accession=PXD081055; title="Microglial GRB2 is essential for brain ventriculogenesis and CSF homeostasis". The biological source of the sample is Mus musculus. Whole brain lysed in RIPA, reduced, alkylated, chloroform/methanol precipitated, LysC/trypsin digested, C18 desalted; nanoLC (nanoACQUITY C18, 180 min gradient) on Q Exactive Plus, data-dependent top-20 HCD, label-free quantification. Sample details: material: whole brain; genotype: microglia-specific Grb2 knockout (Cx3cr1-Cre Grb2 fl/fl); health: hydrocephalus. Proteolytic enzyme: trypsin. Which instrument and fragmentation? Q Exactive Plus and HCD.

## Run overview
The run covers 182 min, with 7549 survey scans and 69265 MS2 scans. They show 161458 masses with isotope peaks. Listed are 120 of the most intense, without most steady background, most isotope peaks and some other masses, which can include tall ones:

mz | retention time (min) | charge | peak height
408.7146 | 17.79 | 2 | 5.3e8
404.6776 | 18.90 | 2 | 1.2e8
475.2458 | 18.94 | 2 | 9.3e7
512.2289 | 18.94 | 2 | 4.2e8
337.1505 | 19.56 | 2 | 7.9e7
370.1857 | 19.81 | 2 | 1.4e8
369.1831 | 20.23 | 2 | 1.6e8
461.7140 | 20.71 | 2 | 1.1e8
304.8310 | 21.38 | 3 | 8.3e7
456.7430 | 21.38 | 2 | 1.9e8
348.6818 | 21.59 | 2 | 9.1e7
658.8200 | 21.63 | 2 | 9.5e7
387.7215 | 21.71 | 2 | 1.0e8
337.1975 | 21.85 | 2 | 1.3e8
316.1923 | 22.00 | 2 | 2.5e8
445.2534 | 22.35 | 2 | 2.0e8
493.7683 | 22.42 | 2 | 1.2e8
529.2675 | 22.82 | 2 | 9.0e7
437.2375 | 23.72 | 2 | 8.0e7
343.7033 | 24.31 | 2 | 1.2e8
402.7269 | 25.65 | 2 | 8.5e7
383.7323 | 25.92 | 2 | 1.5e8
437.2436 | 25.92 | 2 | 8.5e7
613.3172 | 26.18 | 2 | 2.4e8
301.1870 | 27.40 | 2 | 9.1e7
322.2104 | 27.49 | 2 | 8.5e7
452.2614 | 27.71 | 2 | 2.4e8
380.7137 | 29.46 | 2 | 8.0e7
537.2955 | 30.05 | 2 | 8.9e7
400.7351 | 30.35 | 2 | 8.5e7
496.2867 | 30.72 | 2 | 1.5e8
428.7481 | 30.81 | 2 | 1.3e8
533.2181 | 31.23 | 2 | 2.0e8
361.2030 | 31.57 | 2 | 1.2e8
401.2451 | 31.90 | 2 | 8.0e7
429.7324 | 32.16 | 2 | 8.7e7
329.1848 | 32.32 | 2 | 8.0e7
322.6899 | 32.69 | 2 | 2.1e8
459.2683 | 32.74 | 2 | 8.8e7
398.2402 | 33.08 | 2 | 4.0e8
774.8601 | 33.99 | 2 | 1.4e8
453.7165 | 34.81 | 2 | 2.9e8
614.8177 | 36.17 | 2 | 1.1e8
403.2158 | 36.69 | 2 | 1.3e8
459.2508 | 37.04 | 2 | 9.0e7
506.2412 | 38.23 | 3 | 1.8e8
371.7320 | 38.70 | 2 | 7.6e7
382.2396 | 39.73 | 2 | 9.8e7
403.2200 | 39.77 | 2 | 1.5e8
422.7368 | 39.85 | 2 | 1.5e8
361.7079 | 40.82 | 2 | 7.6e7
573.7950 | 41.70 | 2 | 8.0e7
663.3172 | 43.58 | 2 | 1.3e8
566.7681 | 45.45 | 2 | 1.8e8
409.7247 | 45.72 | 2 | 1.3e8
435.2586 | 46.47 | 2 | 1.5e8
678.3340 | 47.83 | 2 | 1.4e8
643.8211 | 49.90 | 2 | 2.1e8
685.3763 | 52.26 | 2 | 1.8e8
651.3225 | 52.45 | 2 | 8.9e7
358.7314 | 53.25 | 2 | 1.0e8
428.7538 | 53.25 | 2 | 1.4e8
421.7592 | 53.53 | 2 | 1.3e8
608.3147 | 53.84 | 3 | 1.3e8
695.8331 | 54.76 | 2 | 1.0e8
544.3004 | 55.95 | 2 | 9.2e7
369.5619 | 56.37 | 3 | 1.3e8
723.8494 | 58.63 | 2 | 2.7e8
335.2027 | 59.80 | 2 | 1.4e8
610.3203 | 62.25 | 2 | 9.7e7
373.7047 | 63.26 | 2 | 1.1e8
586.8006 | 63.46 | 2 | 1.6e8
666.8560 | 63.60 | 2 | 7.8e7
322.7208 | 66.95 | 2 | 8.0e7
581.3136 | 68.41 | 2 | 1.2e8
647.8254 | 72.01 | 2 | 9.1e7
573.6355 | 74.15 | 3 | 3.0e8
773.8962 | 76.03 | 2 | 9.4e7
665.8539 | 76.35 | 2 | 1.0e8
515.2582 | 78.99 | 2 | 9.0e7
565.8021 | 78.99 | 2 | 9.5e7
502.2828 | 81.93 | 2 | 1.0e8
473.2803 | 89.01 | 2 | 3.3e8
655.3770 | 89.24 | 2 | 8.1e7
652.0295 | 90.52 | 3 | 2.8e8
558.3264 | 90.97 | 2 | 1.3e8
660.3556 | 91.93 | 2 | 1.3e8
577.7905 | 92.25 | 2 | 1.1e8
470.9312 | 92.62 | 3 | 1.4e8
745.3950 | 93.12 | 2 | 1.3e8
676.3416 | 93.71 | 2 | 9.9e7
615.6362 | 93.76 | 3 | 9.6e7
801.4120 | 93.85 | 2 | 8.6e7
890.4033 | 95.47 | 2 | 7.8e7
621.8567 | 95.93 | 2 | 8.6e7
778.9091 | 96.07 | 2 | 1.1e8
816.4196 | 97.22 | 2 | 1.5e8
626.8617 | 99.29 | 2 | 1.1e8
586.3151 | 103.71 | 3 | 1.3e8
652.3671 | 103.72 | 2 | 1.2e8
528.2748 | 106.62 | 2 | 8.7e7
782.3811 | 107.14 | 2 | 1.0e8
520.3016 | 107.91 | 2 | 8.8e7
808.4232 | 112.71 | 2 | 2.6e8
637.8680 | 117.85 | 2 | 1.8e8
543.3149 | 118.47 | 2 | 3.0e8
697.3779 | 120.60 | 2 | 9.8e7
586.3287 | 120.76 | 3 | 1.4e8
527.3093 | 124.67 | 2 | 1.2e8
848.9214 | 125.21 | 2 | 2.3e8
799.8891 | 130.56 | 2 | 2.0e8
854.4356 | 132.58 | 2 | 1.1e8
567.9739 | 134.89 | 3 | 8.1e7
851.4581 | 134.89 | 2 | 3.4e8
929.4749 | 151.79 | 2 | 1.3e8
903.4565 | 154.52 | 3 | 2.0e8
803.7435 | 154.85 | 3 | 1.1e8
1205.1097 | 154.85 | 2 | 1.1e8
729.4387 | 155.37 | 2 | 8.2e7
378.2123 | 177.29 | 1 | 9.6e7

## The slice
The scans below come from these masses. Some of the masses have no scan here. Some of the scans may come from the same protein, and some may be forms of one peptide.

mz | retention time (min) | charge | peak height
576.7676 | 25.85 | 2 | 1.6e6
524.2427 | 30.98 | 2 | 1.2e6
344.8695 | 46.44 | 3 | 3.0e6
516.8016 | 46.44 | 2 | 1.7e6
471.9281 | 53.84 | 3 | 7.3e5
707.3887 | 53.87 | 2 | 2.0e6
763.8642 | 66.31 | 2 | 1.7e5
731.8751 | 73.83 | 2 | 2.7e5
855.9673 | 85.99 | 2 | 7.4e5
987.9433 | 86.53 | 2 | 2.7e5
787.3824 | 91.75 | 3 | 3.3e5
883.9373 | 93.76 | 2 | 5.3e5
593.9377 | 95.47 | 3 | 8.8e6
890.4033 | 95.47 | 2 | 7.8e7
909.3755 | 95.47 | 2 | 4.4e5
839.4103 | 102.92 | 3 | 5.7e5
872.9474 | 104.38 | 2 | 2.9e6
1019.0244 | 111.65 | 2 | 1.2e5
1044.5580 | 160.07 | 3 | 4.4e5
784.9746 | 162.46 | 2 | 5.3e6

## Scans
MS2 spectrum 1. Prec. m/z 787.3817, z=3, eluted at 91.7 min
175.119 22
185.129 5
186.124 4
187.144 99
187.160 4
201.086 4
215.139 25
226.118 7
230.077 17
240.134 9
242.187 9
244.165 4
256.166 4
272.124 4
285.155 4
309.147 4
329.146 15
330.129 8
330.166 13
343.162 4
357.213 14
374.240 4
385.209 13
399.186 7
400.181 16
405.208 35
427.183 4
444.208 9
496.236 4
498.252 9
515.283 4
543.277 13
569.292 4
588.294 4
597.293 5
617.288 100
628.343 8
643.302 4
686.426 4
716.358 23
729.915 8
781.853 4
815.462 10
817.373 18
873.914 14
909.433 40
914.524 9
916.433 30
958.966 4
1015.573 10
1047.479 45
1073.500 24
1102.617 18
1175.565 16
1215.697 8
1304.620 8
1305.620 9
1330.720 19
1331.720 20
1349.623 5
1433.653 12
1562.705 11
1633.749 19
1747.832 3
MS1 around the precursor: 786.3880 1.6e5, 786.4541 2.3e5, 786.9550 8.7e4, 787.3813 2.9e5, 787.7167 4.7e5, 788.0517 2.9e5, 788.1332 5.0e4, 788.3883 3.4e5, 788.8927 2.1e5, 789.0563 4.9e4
Identified fragments: {"617.288": "y5", "187.144": "a2", "1047.479": "y9", "909.433": "y16 2+", "405.208": "y3", "916.433": "y8", "215.139": "b2", "1073.500": "y19 2+", "716.358": "y6", "175.119": "y1", "1633.749": "y14", "817.373": "y14 2+", "230.077": "internal DN", "1175.565": "y10", "400.181": "internal DNVA", "329.146": "internal DNV", "873.914": "y15 2+", "385.209": "internal AIAE", "330.166": "b3", "543.277": "b5", "1433.653": "y12", "1562.705": "y13", "1305.620": "y11 isotope", "444.208": "b4", "1304.620": "y11", "330.129": "internal AEE", "597.293": "b6-NH3", "185.129": "internal AI", "515.283": "a5", "343.162": "internal LDN", "427.183": "b4-NH3", "256.166": "internal AIA", "201.086": "internal AE", "285.155": "internal NVA", "958.966": "y17 2+", "588.294": "y10 2+", "309.147": "y5 2+", "781.853": "y13 2+"}
Ranking:
- TLDNVAIAEEEKMEAVPDTER	high, 99%
Source protein: (E3-independent) E2 ubiquitin-conjugating enzyme UBE2O (Ube2o, Q6ZPJ3)

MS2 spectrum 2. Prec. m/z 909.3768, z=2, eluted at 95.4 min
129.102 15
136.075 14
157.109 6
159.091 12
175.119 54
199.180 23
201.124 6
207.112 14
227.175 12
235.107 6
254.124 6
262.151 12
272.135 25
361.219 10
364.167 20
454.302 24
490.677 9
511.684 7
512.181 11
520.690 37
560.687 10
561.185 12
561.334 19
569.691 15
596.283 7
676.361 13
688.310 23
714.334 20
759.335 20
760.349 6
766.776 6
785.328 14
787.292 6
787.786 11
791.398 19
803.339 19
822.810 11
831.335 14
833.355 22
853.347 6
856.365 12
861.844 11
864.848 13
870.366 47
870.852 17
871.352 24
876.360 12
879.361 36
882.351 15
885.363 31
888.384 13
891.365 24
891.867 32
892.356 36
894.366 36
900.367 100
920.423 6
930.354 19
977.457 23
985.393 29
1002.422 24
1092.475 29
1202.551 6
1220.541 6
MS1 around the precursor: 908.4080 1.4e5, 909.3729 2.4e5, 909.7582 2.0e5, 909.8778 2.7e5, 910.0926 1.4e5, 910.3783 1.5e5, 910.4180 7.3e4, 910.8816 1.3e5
Identified fragments: {"900.367": "precursor-H2O 2+", "175.119": "y1", "870.366": "y7-H2O", "985.393": "y8-NH3", "272.135": "y2-NH3", "1002.422": "y8", "871.352": "y7-NH3", "199.180": "a2", "759.335": "y6", "930.354": "b7", "569.691": "y9-NH3 2+", "136.075": "Y immonium", "888.384": "y7", "227.175": "b2", "159.091": "W immonium", "787.786": "y12-NH3 2+", "596.283": "y5", "787.292": "y12-H2O 2+", "157.109": "y1-H2O"}
Ranking:
- LISWYDNEYGYSNR and a calcium ion in place of two protons (+37.947 Da), position not fixed by the fragments	low, 40%
Source protein: Glyceraldehyde-3-phosphate dehydrogenase (Gapdh, P16858), if the peptide is right

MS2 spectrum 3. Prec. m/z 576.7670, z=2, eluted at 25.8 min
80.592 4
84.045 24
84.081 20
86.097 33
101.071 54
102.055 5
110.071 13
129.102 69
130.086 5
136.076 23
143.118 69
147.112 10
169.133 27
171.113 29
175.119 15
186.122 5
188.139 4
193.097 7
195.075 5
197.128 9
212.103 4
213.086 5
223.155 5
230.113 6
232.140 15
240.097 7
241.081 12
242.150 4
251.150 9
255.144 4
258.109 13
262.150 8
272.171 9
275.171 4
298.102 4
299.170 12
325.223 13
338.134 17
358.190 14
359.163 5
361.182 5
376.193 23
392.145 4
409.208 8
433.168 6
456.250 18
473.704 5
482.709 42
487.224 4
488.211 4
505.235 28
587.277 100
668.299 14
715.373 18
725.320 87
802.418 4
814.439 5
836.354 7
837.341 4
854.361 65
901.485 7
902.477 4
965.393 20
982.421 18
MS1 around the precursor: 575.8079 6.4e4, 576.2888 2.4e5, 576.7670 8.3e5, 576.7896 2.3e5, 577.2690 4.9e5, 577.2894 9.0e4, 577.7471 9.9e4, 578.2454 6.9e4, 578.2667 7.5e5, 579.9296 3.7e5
Identified fragments: {"725.320": "y6", "143.118": "a2", "854.361": "y7", "101.071": "Q immonium", "482.709": "y8-H2O 2+", "86.097": "L/I immonium", "171.113": "b2", "505.235": "y4", "84.045": "E-H2O immonium", "136.076": "Y immonium", "376.193": "y3", "965.393": "y8-NH3", "982.421": "y8", "175.119": "y1", "668.299": "y5", "258.109": "internal QE", "299.170": "b3", "262.150": "y2", "836.354": "y7-H2O", "240.097": "internal QE-H2O", "230.113": "internal QE-CO", "359.163": "y3-NH3", "102.055": "E immonium", "242.150": "internal LQ", "488.211": "y4-NH3", "487.224": "y4-H2O", "837.341": "y7-NH3"}
Ranking:
- GLQEGYENSR	high, 99%
Source protein: (E3-independent) E2 ubiquitin-conjugating enzyme UBE2O (Ube2o, Q6ZPJ3)

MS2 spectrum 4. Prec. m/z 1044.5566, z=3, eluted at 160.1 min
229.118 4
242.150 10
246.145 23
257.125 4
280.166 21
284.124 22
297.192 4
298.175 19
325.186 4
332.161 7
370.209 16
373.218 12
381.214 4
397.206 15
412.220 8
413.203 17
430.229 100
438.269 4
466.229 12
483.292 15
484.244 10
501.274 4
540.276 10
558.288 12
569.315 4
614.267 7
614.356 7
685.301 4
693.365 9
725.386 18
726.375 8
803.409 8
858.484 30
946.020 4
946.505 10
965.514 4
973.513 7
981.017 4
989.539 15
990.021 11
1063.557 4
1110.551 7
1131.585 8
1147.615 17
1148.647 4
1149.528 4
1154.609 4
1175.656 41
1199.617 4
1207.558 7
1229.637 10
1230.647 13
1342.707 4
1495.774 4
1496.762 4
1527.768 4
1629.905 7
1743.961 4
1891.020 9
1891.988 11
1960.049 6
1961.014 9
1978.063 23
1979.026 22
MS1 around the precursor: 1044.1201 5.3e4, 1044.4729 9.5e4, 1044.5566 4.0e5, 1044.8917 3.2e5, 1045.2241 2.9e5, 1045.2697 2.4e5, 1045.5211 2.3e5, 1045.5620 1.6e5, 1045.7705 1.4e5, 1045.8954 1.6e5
Identified fragments: {"430.229": "y4", "1175.656": "b11", "246.145": "y2", "1978.063": "b18", "284.124": "internal PGE", "280.166": "internal PSL-H2O", "298.175": "internal PSL", "413.203": "y4-NH3", "370.209": "b4", "397.206": "internal PGEL", "483.292": "b5", "989.539": "b18 2+", "558.288": "y5", "484.244": "internal PGELS", "540.276": "y5-H2O", "242.150": "b3", "1891.020": "b17", "1961.014": "b18-NH3", "693.365": "internal PNDRPL", "412.220": "y4-H2O", "332.161": "internal FSP", "1629.905": "b15", "1960.049": "b18-H2O", "1342.707": "b25-H2O 2+", "257.125": "internal GAQ", "1154.609": "y11", "981.017": "b18-NH3 2+", "965.514": "b9", "1743.961": "b16", "229.118": "y2-NH3", "325.186": "internal LPN", "946.020": "b17 2+"}
Ranking:
- LGAQLPNDRPLPPLFNFSPGELSIQPSLN	fairly high, 90%
Source protein: Glycogen synthase kinase-3 alpha (Gsk3a, Q2NL51)

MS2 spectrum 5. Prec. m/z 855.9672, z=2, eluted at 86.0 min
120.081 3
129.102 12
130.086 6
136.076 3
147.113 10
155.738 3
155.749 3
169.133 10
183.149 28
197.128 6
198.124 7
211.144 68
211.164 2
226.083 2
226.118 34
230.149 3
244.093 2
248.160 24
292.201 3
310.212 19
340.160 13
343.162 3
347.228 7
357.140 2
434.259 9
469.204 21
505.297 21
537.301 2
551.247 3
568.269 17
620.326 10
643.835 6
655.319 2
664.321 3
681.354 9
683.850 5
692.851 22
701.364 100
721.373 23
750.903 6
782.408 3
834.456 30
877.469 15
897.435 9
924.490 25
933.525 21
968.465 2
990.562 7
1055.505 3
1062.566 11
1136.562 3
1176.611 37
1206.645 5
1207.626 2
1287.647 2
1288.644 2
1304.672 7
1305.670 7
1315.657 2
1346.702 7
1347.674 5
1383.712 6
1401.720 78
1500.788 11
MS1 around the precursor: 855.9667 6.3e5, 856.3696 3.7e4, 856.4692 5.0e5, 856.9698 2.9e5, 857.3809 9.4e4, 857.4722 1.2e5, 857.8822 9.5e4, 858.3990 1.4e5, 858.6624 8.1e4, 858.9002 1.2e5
Identified fragments: {"701.364": "y13 2+", "1401.720": "y13", "211.144": "b2", "1176.611": "y11", "226.118": "internal PQ", "834.456": "y8", "183.149": "a2", "248.160": "y2", "721.373": "y7", "692.851": "y13-NH3 2+", "469.204": "internal PQNE", "505.297": "y5", "933.525": "y9", "310.212": "b3", "568.269": "internal PQNEV", "877.469": "b8", "340.160": "internal PQN", "129.102": "y1-H2O", "1062.566": "y10", "1500.788": "y14", "147.113": "y1", "620.326": "y6", "169.133": "internal PV-CO", "681.354": "internal PQNEVI", "434.259": "y4", "1346.702": "b13-H2O", "990.562": "b9", "1305.670": "y12 isotope", "1304.672": "y12", "198.124": "internal PQ-CO", "347.228": "y3", "197.128": "internal PV", "130.086": "y1-NH3", "1383.712": "y13-H2O", "750.903": "y14 2+", "643.835": "y12-H2O 2+", "1347.674": "b13-NH3", "1206.645": "b11", "230.149": "y2-H2O", "292.201": "b3-H2O", "343.162": "internal NEV", "1288.644": "y12-NH3 isotope", "1287.647": "y12-NH3", "244.093": "internal NE", "226.083": "internal NE-H2O"}
Ranking:
- LPVPQNEVITDASVTK	high, 99%
Source protein: Echinoderm microtubule-associated protein-like 4 (Eml4, Q3UMY5)

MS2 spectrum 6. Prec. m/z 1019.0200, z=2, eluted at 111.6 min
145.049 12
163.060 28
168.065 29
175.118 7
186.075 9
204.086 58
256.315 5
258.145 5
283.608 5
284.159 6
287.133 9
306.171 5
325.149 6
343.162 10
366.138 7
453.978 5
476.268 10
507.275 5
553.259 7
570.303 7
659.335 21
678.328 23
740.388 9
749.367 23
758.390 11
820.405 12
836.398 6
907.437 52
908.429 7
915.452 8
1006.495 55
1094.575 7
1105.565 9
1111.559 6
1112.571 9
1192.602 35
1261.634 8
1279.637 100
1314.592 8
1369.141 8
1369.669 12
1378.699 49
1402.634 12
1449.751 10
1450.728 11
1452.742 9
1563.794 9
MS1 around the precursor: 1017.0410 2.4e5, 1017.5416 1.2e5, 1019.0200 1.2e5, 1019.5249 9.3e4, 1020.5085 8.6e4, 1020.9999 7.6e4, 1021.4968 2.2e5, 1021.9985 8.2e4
Identified fragments: {"1279.637": "y13", "1006.495": "y10", "907.437": "y9", "1378.699": "y14", "1192.602": "y12", "749.367": "y7", "678.328": "y6", "659.335": "b7", "820.405": "y8", "758.390": "b8", "1449.751": "y15", "476.268": "y4", "1563.794": "y16", "1105.565": "y11", "740.388": "b8-H2O", "287.133": "internal ATN", "1261.634": "y13-H2O", "915.452": "b10-NH3", "284.159": "b3-H2O", "258.145": "y2-H2O"}
Ranking:
- ISTATNAVSSVVSAASDTVEK	high, 99%
Source protein: 480-kDa ankyrinG (Ank3, W6PPR4)

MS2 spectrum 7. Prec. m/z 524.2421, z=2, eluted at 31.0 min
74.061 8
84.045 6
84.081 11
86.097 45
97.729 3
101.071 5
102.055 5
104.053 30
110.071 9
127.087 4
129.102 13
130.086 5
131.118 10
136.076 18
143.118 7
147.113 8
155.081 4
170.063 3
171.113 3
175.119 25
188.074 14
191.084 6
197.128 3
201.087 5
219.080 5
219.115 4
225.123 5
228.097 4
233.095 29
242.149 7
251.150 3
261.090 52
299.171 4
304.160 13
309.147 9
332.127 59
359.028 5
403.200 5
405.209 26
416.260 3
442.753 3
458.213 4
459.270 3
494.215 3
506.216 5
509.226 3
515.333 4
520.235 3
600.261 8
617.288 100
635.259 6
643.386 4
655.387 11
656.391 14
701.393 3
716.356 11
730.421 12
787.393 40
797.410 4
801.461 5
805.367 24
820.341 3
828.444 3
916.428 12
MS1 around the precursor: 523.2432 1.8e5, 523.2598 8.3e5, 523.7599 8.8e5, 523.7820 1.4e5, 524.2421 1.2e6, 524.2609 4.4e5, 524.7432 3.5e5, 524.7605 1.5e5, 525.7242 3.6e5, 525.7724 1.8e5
Compared with scan 1, this peptide measures about 1312.65 Da lighter. Shared peaks include that scan's y1, y3, y5, y5 2+, y6 and y8.
Identified fragments: {"617.288": "y5", "332.127": "b3", "261.090": "b2", "787.393": "y7", "104.053": "M immonium", "233.095": "a2", "405.209": "y3", "175.119": "y1", "304.160": "y2", "916.428": "y8", "716.356": "y6", "309.147": "y5 2+", "74.061": "T immonium", "600.261": "y5-NH3", "143.118": "internal AV-CO", "84.045": "E-H2O immonium", "102.055": "E immonium", "201.087": "internal EA", "197.128": "internal VP", "520.235": "y4", "171.113": "internal AV"}
Ranking:
- MEAVPDTER	high, 99%
Source protein: (E3-independent) E2 ubiquitin-conjugating enzyme UBE2O (Ube2o, Q6ZPJ3)

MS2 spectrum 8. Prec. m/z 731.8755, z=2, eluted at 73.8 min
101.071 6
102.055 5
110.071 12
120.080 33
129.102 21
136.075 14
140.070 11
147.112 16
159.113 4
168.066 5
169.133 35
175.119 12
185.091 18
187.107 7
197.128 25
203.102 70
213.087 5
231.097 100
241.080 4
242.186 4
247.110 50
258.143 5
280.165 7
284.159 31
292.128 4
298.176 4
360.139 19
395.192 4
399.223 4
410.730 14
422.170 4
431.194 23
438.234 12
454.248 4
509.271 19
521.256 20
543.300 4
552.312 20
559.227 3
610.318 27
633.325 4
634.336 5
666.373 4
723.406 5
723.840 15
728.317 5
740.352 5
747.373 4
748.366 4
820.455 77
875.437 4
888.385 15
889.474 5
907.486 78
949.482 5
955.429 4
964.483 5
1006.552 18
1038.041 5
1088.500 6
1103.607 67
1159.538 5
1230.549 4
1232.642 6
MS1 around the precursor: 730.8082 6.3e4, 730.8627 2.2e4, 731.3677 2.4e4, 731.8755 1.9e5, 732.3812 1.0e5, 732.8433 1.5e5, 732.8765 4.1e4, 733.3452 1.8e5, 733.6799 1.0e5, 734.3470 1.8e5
Identified fragments: {"231.097": "b2", "907.486": "y8", "820.455": "y7", "203.102": "a2", "1103.607": "y10", "169.133": "internal PV-CO", "284.159": "internal PVS", "610.318": "y5", "197.128": "internal PV", "129.102": "y1-H2O", "552.312": "y10 2+", "509.271": "y4", "360.139": "b3", "185.091": "internal SP", "1006.552": "y9", "147.112": "y1", "136.075": "Y immonium", "410.730": "y7 2+", "438.234": "y3", "280.165": "internal SPL-H2O", "187.107": "internal VS", "101.071": "Q immonium", "1232.642": "y11", "102.055": "E immonium", "213.087": "b2-H2O", "258.143": "y2-NH3", "723.406": "y6", "889.474": "y8-H2O", "292.128": "internal YQ", "454.248": "y8 2+", "543.300": "y10-H2O 2+", "399.223": "internal SPLT", "298.176": "internal SPL", "159.113": "internal VS-CO"}
Ranking:
- TEEPVSPLTAYQK	high, 99%
Source protein: 480-kDa ankyrinG (Ank3, W6PPR4)

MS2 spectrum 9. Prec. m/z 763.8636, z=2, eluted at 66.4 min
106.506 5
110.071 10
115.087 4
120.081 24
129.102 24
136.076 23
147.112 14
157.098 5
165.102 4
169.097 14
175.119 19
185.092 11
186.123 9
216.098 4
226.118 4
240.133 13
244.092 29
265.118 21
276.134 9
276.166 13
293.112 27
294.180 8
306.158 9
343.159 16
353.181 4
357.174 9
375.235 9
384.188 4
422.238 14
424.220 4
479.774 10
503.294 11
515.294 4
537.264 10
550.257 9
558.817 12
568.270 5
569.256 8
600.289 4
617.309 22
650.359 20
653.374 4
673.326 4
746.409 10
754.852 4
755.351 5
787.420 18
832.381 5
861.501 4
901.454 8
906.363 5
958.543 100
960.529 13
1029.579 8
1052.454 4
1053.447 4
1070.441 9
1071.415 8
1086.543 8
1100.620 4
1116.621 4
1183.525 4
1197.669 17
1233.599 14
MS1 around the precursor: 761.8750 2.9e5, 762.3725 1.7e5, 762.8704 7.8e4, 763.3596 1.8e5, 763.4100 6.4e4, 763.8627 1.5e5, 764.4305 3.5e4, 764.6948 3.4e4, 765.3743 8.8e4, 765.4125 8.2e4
Identified fragments: nothing assigned
Ranking: not identified
Part of the spectrum fits: GSPSPAAPGPPAGPLPR, charge 2, m/z 763.41; its peaks: y1 175.119, b7 568.270, y10 958.543, y11 1029.579, y12 1100.620, y13 1197.669

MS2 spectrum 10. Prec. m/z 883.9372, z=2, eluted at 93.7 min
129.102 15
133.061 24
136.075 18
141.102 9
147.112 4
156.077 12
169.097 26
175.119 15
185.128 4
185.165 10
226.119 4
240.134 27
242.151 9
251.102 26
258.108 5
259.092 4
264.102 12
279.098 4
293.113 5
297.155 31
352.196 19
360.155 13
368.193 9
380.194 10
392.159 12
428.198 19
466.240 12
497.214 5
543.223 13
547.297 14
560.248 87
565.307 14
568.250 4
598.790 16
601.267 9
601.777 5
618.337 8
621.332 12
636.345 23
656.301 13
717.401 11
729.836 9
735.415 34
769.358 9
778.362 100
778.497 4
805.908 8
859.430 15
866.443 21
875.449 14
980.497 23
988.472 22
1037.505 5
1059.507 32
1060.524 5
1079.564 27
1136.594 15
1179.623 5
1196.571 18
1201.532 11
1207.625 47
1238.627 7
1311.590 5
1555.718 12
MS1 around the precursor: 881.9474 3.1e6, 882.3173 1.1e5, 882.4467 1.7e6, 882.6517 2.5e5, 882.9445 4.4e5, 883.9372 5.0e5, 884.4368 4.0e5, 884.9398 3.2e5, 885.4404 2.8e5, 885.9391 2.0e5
Identified fragments: {"560.248": "y6", "1207.625": "b13", "735.415": "b8", "297.155": "internal GAPA", "240.134": "internal APA", "1079.564": "b11", "133.061": "y1", "980.497": "b10", "636.345": "b7", "352.196": "internal LHT", "428.198": "internal PAAGM", "1136.594": "b12", "565.307": "b6", "547.297": "b6-H2O", "543.223": "y6-NH3", "264.102": "y2", "466.240": "b5", "392.159": "y4", "717.401": "b8-H2O", "618.337": "b7-H2O", "1179.623": "a13", "226.119": "internal GAP"}
Ranking:
- GGLHTVAVMNVGAPAAGMN	high, 99%
Source protein: ATP-dependent 6-phosphofructokinase, muscle type (Pfkm, P47857)

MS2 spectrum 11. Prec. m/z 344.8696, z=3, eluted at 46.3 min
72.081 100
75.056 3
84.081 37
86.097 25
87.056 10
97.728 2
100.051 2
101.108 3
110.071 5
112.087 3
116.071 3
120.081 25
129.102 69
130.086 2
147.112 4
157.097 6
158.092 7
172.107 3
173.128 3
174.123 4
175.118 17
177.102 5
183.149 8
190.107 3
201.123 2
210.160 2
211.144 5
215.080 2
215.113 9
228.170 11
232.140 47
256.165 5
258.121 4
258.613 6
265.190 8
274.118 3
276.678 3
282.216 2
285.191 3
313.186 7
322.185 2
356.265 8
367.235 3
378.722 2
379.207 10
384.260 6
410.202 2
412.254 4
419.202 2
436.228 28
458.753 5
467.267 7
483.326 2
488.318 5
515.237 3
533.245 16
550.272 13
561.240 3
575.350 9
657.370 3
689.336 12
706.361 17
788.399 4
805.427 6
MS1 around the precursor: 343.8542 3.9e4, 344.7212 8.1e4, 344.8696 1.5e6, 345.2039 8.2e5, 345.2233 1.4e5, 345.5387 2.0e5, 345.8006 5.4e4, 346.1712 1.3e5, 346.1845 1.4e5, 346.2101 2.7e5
Identified fragments: {"72.081": "V immonium", "129.102": "internal VG-CO", "232.140": "y2", "84.081": "K-NH3 immonium", "436.228": "y4", "120.081": "F immonium", "706.361": "y7", "175.118": "y1", "533.245": "y5-NH3", "550.272": "y5", "689.336": "y7-NH3", "228.170": "b2", "379.207": "y3", "87.056": "N immonium", "215.113": "y2-NH3", "356.265": "a4", "158.092": "y1-NH3", "467.267": "y9 2+", "805.427": "y8", "384.260": "b4", "157.097": "internal VG", "211.144": "b2-NH3", "458.753": "y9-NH3 2+", "256.165": "internal VGV", "788.399": "y8-NH3", "101.108": "K immonium", "190.107": "y3 2+", "112.087": "R-NH3 immonium", "285.191": "internal KVG", "367.235": "b4-NH3", "210.160": "b2-H2O", "419.202": "y4-NH3", "483.326": "b5"}
Ranking:
- VKVGVNGFGR	high, 99%
Source protein: Glyceraldehyde-3-phosphate dehydrogenase (Gapdh, P16858)

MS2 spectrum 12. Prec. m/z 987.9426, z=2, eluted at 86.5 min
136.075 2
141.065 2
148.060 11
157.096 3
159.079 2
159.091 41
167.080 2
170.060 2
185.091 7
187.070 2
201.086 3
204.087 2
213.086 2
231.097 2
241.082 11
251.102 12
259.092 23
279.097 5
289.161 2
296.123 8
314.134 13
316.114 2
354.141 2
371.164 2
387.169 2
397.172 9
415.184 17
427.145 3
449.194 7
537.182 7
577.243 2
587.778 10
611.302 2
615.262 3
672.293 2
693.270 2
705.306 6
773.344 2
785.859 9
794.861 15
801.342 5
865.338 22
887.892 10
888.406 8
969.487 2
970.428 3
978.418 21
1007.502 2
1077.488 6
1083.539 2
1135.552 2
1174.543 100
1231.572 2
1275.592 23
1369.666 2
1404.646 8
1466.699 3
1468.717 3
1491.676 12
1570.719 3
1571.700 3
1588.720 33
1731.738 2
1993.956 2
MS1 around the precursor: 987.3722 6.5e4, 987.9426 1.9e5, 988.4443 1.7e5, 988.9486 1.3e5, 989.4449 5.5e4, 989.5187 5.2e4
Identified fragments: {"1174.543": "y10", "159.091": "W immonium", "1588.720": "y14", "1275.592": "y11", "865.338": "y7", "978.418": "y8", "415.184": "internal PSET", "794.861": "y14 2+", "314.134": "internal PSE", "1491.676": "y13", "887.892": "y15 2+", "587.778": "y10 2+", "785.859": "y14-H2O 2+", "1404.646": "y12", "296.123": "internal PSE-H2O", "449.194": "y4", "185.091": "internal PS", "705.306": "y6", "1077.488": "y9", "801.342": "b7", "201.086": "b2", "1571.700": "y14-NH3", "1570.719": "y14-H2O", "157.096": "internal PS-CO", "289.161": "y3", "167.080": "internal PS-H2O", "611.302": "internal PSETPV", "773.344": "a7", "387.169": "b3", "577.243": "y5", "231.097": "internal ET", "213.086": "internal ET-H2O"}
Ranking:
- AEWPSETPVLC(+57.02)QQC(+57.02)GGR	high, 99%
Source protein: (E3-independent) E2 ubiquitin-conjugating enzyme UBE2O (Ube2o, Q6ZPJ3)

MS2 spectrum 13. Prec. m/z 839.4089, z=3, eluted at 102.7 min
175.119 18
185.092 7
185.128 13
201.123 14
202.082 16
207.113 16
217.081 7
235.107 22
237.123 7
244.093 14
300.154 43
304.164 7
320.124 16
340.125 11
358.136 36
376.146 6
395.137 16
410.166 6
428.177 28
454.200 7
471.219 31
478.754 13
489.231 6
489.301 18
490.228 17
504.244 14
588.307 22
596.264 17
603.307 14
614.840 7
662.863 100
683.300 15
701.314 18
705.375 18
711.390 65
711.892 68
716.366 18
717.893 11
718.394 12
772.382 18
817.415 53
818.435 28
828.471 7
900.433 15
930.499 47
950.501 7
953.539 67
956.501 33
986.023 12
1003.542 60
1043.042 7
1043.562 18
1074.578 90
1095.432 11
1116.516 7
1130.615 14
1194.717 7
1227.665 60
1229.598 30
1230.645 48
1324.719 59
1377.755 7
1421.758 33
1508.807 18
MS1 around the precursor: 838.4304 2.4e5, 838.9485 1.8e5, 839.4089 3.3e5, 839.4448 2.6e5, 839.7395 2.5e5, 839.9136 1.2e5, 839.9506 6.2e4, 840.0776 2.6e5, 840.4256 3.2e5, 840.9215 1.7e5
Identified fragments: {"662.863": "y12 2+", "711.892": "y13 2+ isotope", "711.390": "y13 2+", "1227.665": "y11", "1324.719": "y12", "817.415": "y7", "930.499": "y8", "1421.758": "y13", "428.177": "internal PGGTD", "588.307": "y5", "235.107": "b2", "716.366": "y6", "175.119": "y1", "1508.807": "y14", "395.137": "b3", "207.113": "a2", "1130.615": "y10", "1095.432": "b11"}
Ranking:
- SFC(+57.02)PGGTDSVSPPPSIITQENLGR	high, 99%
Source protein: (E3-independent) E2 ubiquitin-conjugating enzyme UBE2O (Ube2o, Q6ZPJ3)

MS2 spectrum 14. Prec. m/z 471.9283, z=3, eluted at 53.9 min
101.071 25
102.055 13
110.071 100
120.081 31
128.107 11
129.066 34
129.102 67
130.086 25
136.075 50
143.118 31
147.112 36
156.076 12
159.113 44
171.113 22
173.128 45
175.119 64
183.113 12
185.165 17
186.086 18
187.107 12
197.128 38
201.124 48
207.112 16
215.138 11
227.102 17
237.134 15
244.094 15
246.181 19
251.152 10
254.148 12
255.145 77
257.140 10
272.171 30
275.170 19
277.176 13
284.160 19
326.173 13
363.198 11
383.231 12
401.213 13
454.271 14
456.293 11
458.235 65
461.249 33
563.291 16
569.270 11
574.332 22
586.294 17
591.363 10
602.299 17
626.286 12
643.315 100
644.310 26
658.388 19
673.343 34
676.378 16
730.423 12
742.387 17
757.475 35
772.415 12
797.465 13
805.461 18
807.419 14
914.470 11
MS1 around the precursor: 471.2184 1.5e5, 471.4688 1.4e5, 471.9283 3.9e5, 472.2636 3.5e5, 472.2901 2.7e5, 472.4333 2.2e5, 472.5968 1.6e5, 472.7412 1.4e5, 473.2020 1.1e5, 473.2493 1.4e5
Identified fragments: {"643.315": "y6", "458.235": "y4", "175.119": "y1", "201.124": "b2", "173.128": "a2", "101.071": "Q immonium", "284.160": "b3-H2O", "742.387": "y7", "586.294": "y5", "401.213": "y3", "102.055": "E immonium", "183.113": "b2-H2O", "383.231": "b4-H2O", "626.286": "y6-NH3", "914.470": "y9", "569.270": "y5-NH3"}
Ranking:
- VTTVVATVGQGPER	high, 99%
Source protein: Glycogen synthase kinase-3 alpha (Gsk3a, Q2NL51)

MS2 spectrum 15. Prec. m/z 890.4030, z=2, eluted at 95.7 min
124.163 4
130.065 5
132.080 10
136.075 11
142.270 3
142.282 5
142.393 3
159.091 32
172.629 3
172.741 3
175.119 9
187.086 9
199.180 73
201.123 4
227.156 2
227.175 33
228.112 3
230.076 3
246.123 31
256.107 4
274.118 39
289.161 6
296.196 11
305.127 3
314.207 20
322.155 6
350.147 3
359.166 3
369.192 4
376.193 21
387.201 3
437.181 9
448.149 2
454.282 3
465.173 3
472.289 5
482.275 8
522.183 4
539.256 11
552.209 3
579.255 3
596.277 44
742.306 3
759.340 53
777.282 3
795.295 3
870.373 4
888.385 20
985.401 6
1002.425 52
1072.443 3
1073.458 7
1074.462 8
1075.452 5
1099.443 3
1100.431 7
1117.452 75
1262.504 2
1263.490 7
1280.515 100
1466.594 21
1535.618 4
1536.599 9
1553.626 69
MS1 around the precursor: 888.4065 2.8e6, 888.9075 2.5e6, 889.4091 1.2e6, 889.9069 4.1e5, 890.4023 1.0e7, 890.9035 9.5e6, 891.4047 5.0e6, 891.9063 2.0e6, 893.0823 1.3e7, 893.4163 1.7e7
Identified fragments: {"1280.515": "y10", "1117.452": "y9", "199.180": "a2", "1553.626": "y12", "759.340": "y6", "1002.425": "y8", "596.277": "y5", "274.118": "internal SW", "227.175": "b2", "159.091": "W immonium", "246.123": "internal SW-CO", "376.193": "y3", "1466.594": "y11", "888.385": "y7", "314.207": "b3", "296.196": "b3-H2O", "136.075": "Y immonium", "539.256": "y4", "1536.599": "y12-NH3", "437.181": "internal SWY", "175.119": "y1", "482.275": "b4-H2O", "1263.490": "y10-NH3", "1100.431": "y9-NH3", "322.155": "internal WY-CO", "289.161": "y2", "985.401": "y8-NH3", "1535.618": "y12-H2O", "369.192": "internal ISW-H2O", "522.183": "internal YDNE", "870.373": "y7-H2O", "201.123": "internal IS", "256.107": "internal SW-H2O", "465.173": "internal WYD", "387.201": "internal ISW", "1099.443": "y9-H2O", "350.147": "internal WY", "552.209": "internal SWYD", "230.076": "internal DN", "579.255": "y5-NH3", "359.166": "y3-NH3", "1262.504": "y10-H2O"}
Ranking:
- LISWYDNEYGYSNR	high, 99%
Source protein: Glyceraldehyde-3-phosphate dehydrogenase (Gapdh, P16858)

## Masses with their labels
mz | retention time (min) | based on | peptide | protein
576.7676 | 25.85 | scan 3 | GLQEGYENSR | Ube2o
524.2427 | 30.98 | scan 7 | MEAVPDTER | Ube2o
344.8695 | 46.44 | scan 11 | VKVGVNGFGR | Gapdh
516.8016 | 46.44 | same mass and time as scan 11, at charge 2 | VKVGVNGFGR | Gapdh
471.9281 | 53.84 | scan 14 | VTTVVATVGQGPER | Gsk3a
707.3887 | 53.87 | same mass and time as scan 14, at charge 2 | VTTVVATVGQGPER | Gsk3a
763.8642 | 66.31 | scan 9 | unlabelled | -
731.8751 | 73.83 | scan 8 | TEEPVSPLTAYQK | Ank3
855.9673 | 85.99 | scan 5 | LPVPQNEVITDASVTK | Eml4
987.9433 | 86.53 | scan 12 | AEWPSETPVLC(+57.02)QQC(+57.02)GGR | Ube2o
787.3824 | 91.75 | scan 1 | TLDNVAIAEEEKMEAVPDTER | Ube2o
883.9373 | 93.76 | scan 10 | GGLHTVAVMNVGAPAAGMN | Pfkm
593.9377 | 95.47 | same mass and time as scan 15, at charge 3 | LISWYDNEYGYSNR | Gapdh
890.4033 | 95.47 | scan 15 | LISWYDNEYGYSNR | Gapdh
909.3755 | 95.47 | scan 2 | LISWYDNEYGYSNR with a calcium ion in place of two protons (+37.947 Da); the site is not settled (only a guess) | Gapdh, if the peptide is right
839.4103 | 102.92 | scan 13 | SFC(+57.02)PGGTDSVSPPPSIITQENLGR | Ube2o
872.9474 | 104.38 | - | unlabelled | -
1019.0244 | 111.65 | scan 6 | ISTATNAVSSVVSAASDTVEK | Ank3
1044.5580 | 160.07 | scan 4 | LGAQLPNDRPLPPLFNFSPGELSIQPSLN | Gsk3a
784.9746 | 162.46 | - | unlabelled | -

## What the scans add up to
- Scans 1, 3, 7, 12 and 13: 5 peptides of (E3-independent) E2 ubiquitin-conjugating enzyme UBE2O (Ube2o, Q6ZPJ3). These scans cover residues 307-330, 864-884, 897-913 and 1086-1095 of its 1288 residues.
- Scans 4 and 14: 2 peptides of Glycogen synthase kinase-3 alpha (Gsk3a, Q2NL51). These scans cover residues 100-113 and 410-438 of its 490 residues.
- Scans 6 and 8: 2 peptides of 480-kDa ankyrinG (Ank3, W6PPR4). These scans cover residues 1744-1764 and 4249-4261 of its 4332 residues.
- Scans 11 and 15: 2 peptides of Glyceraldehyde-3-phosphate dehydrogenase (Gapdh, P16858). These scans cover residues 2-11 and 308-321 of its 333 residues. Scan 2 may belong here too.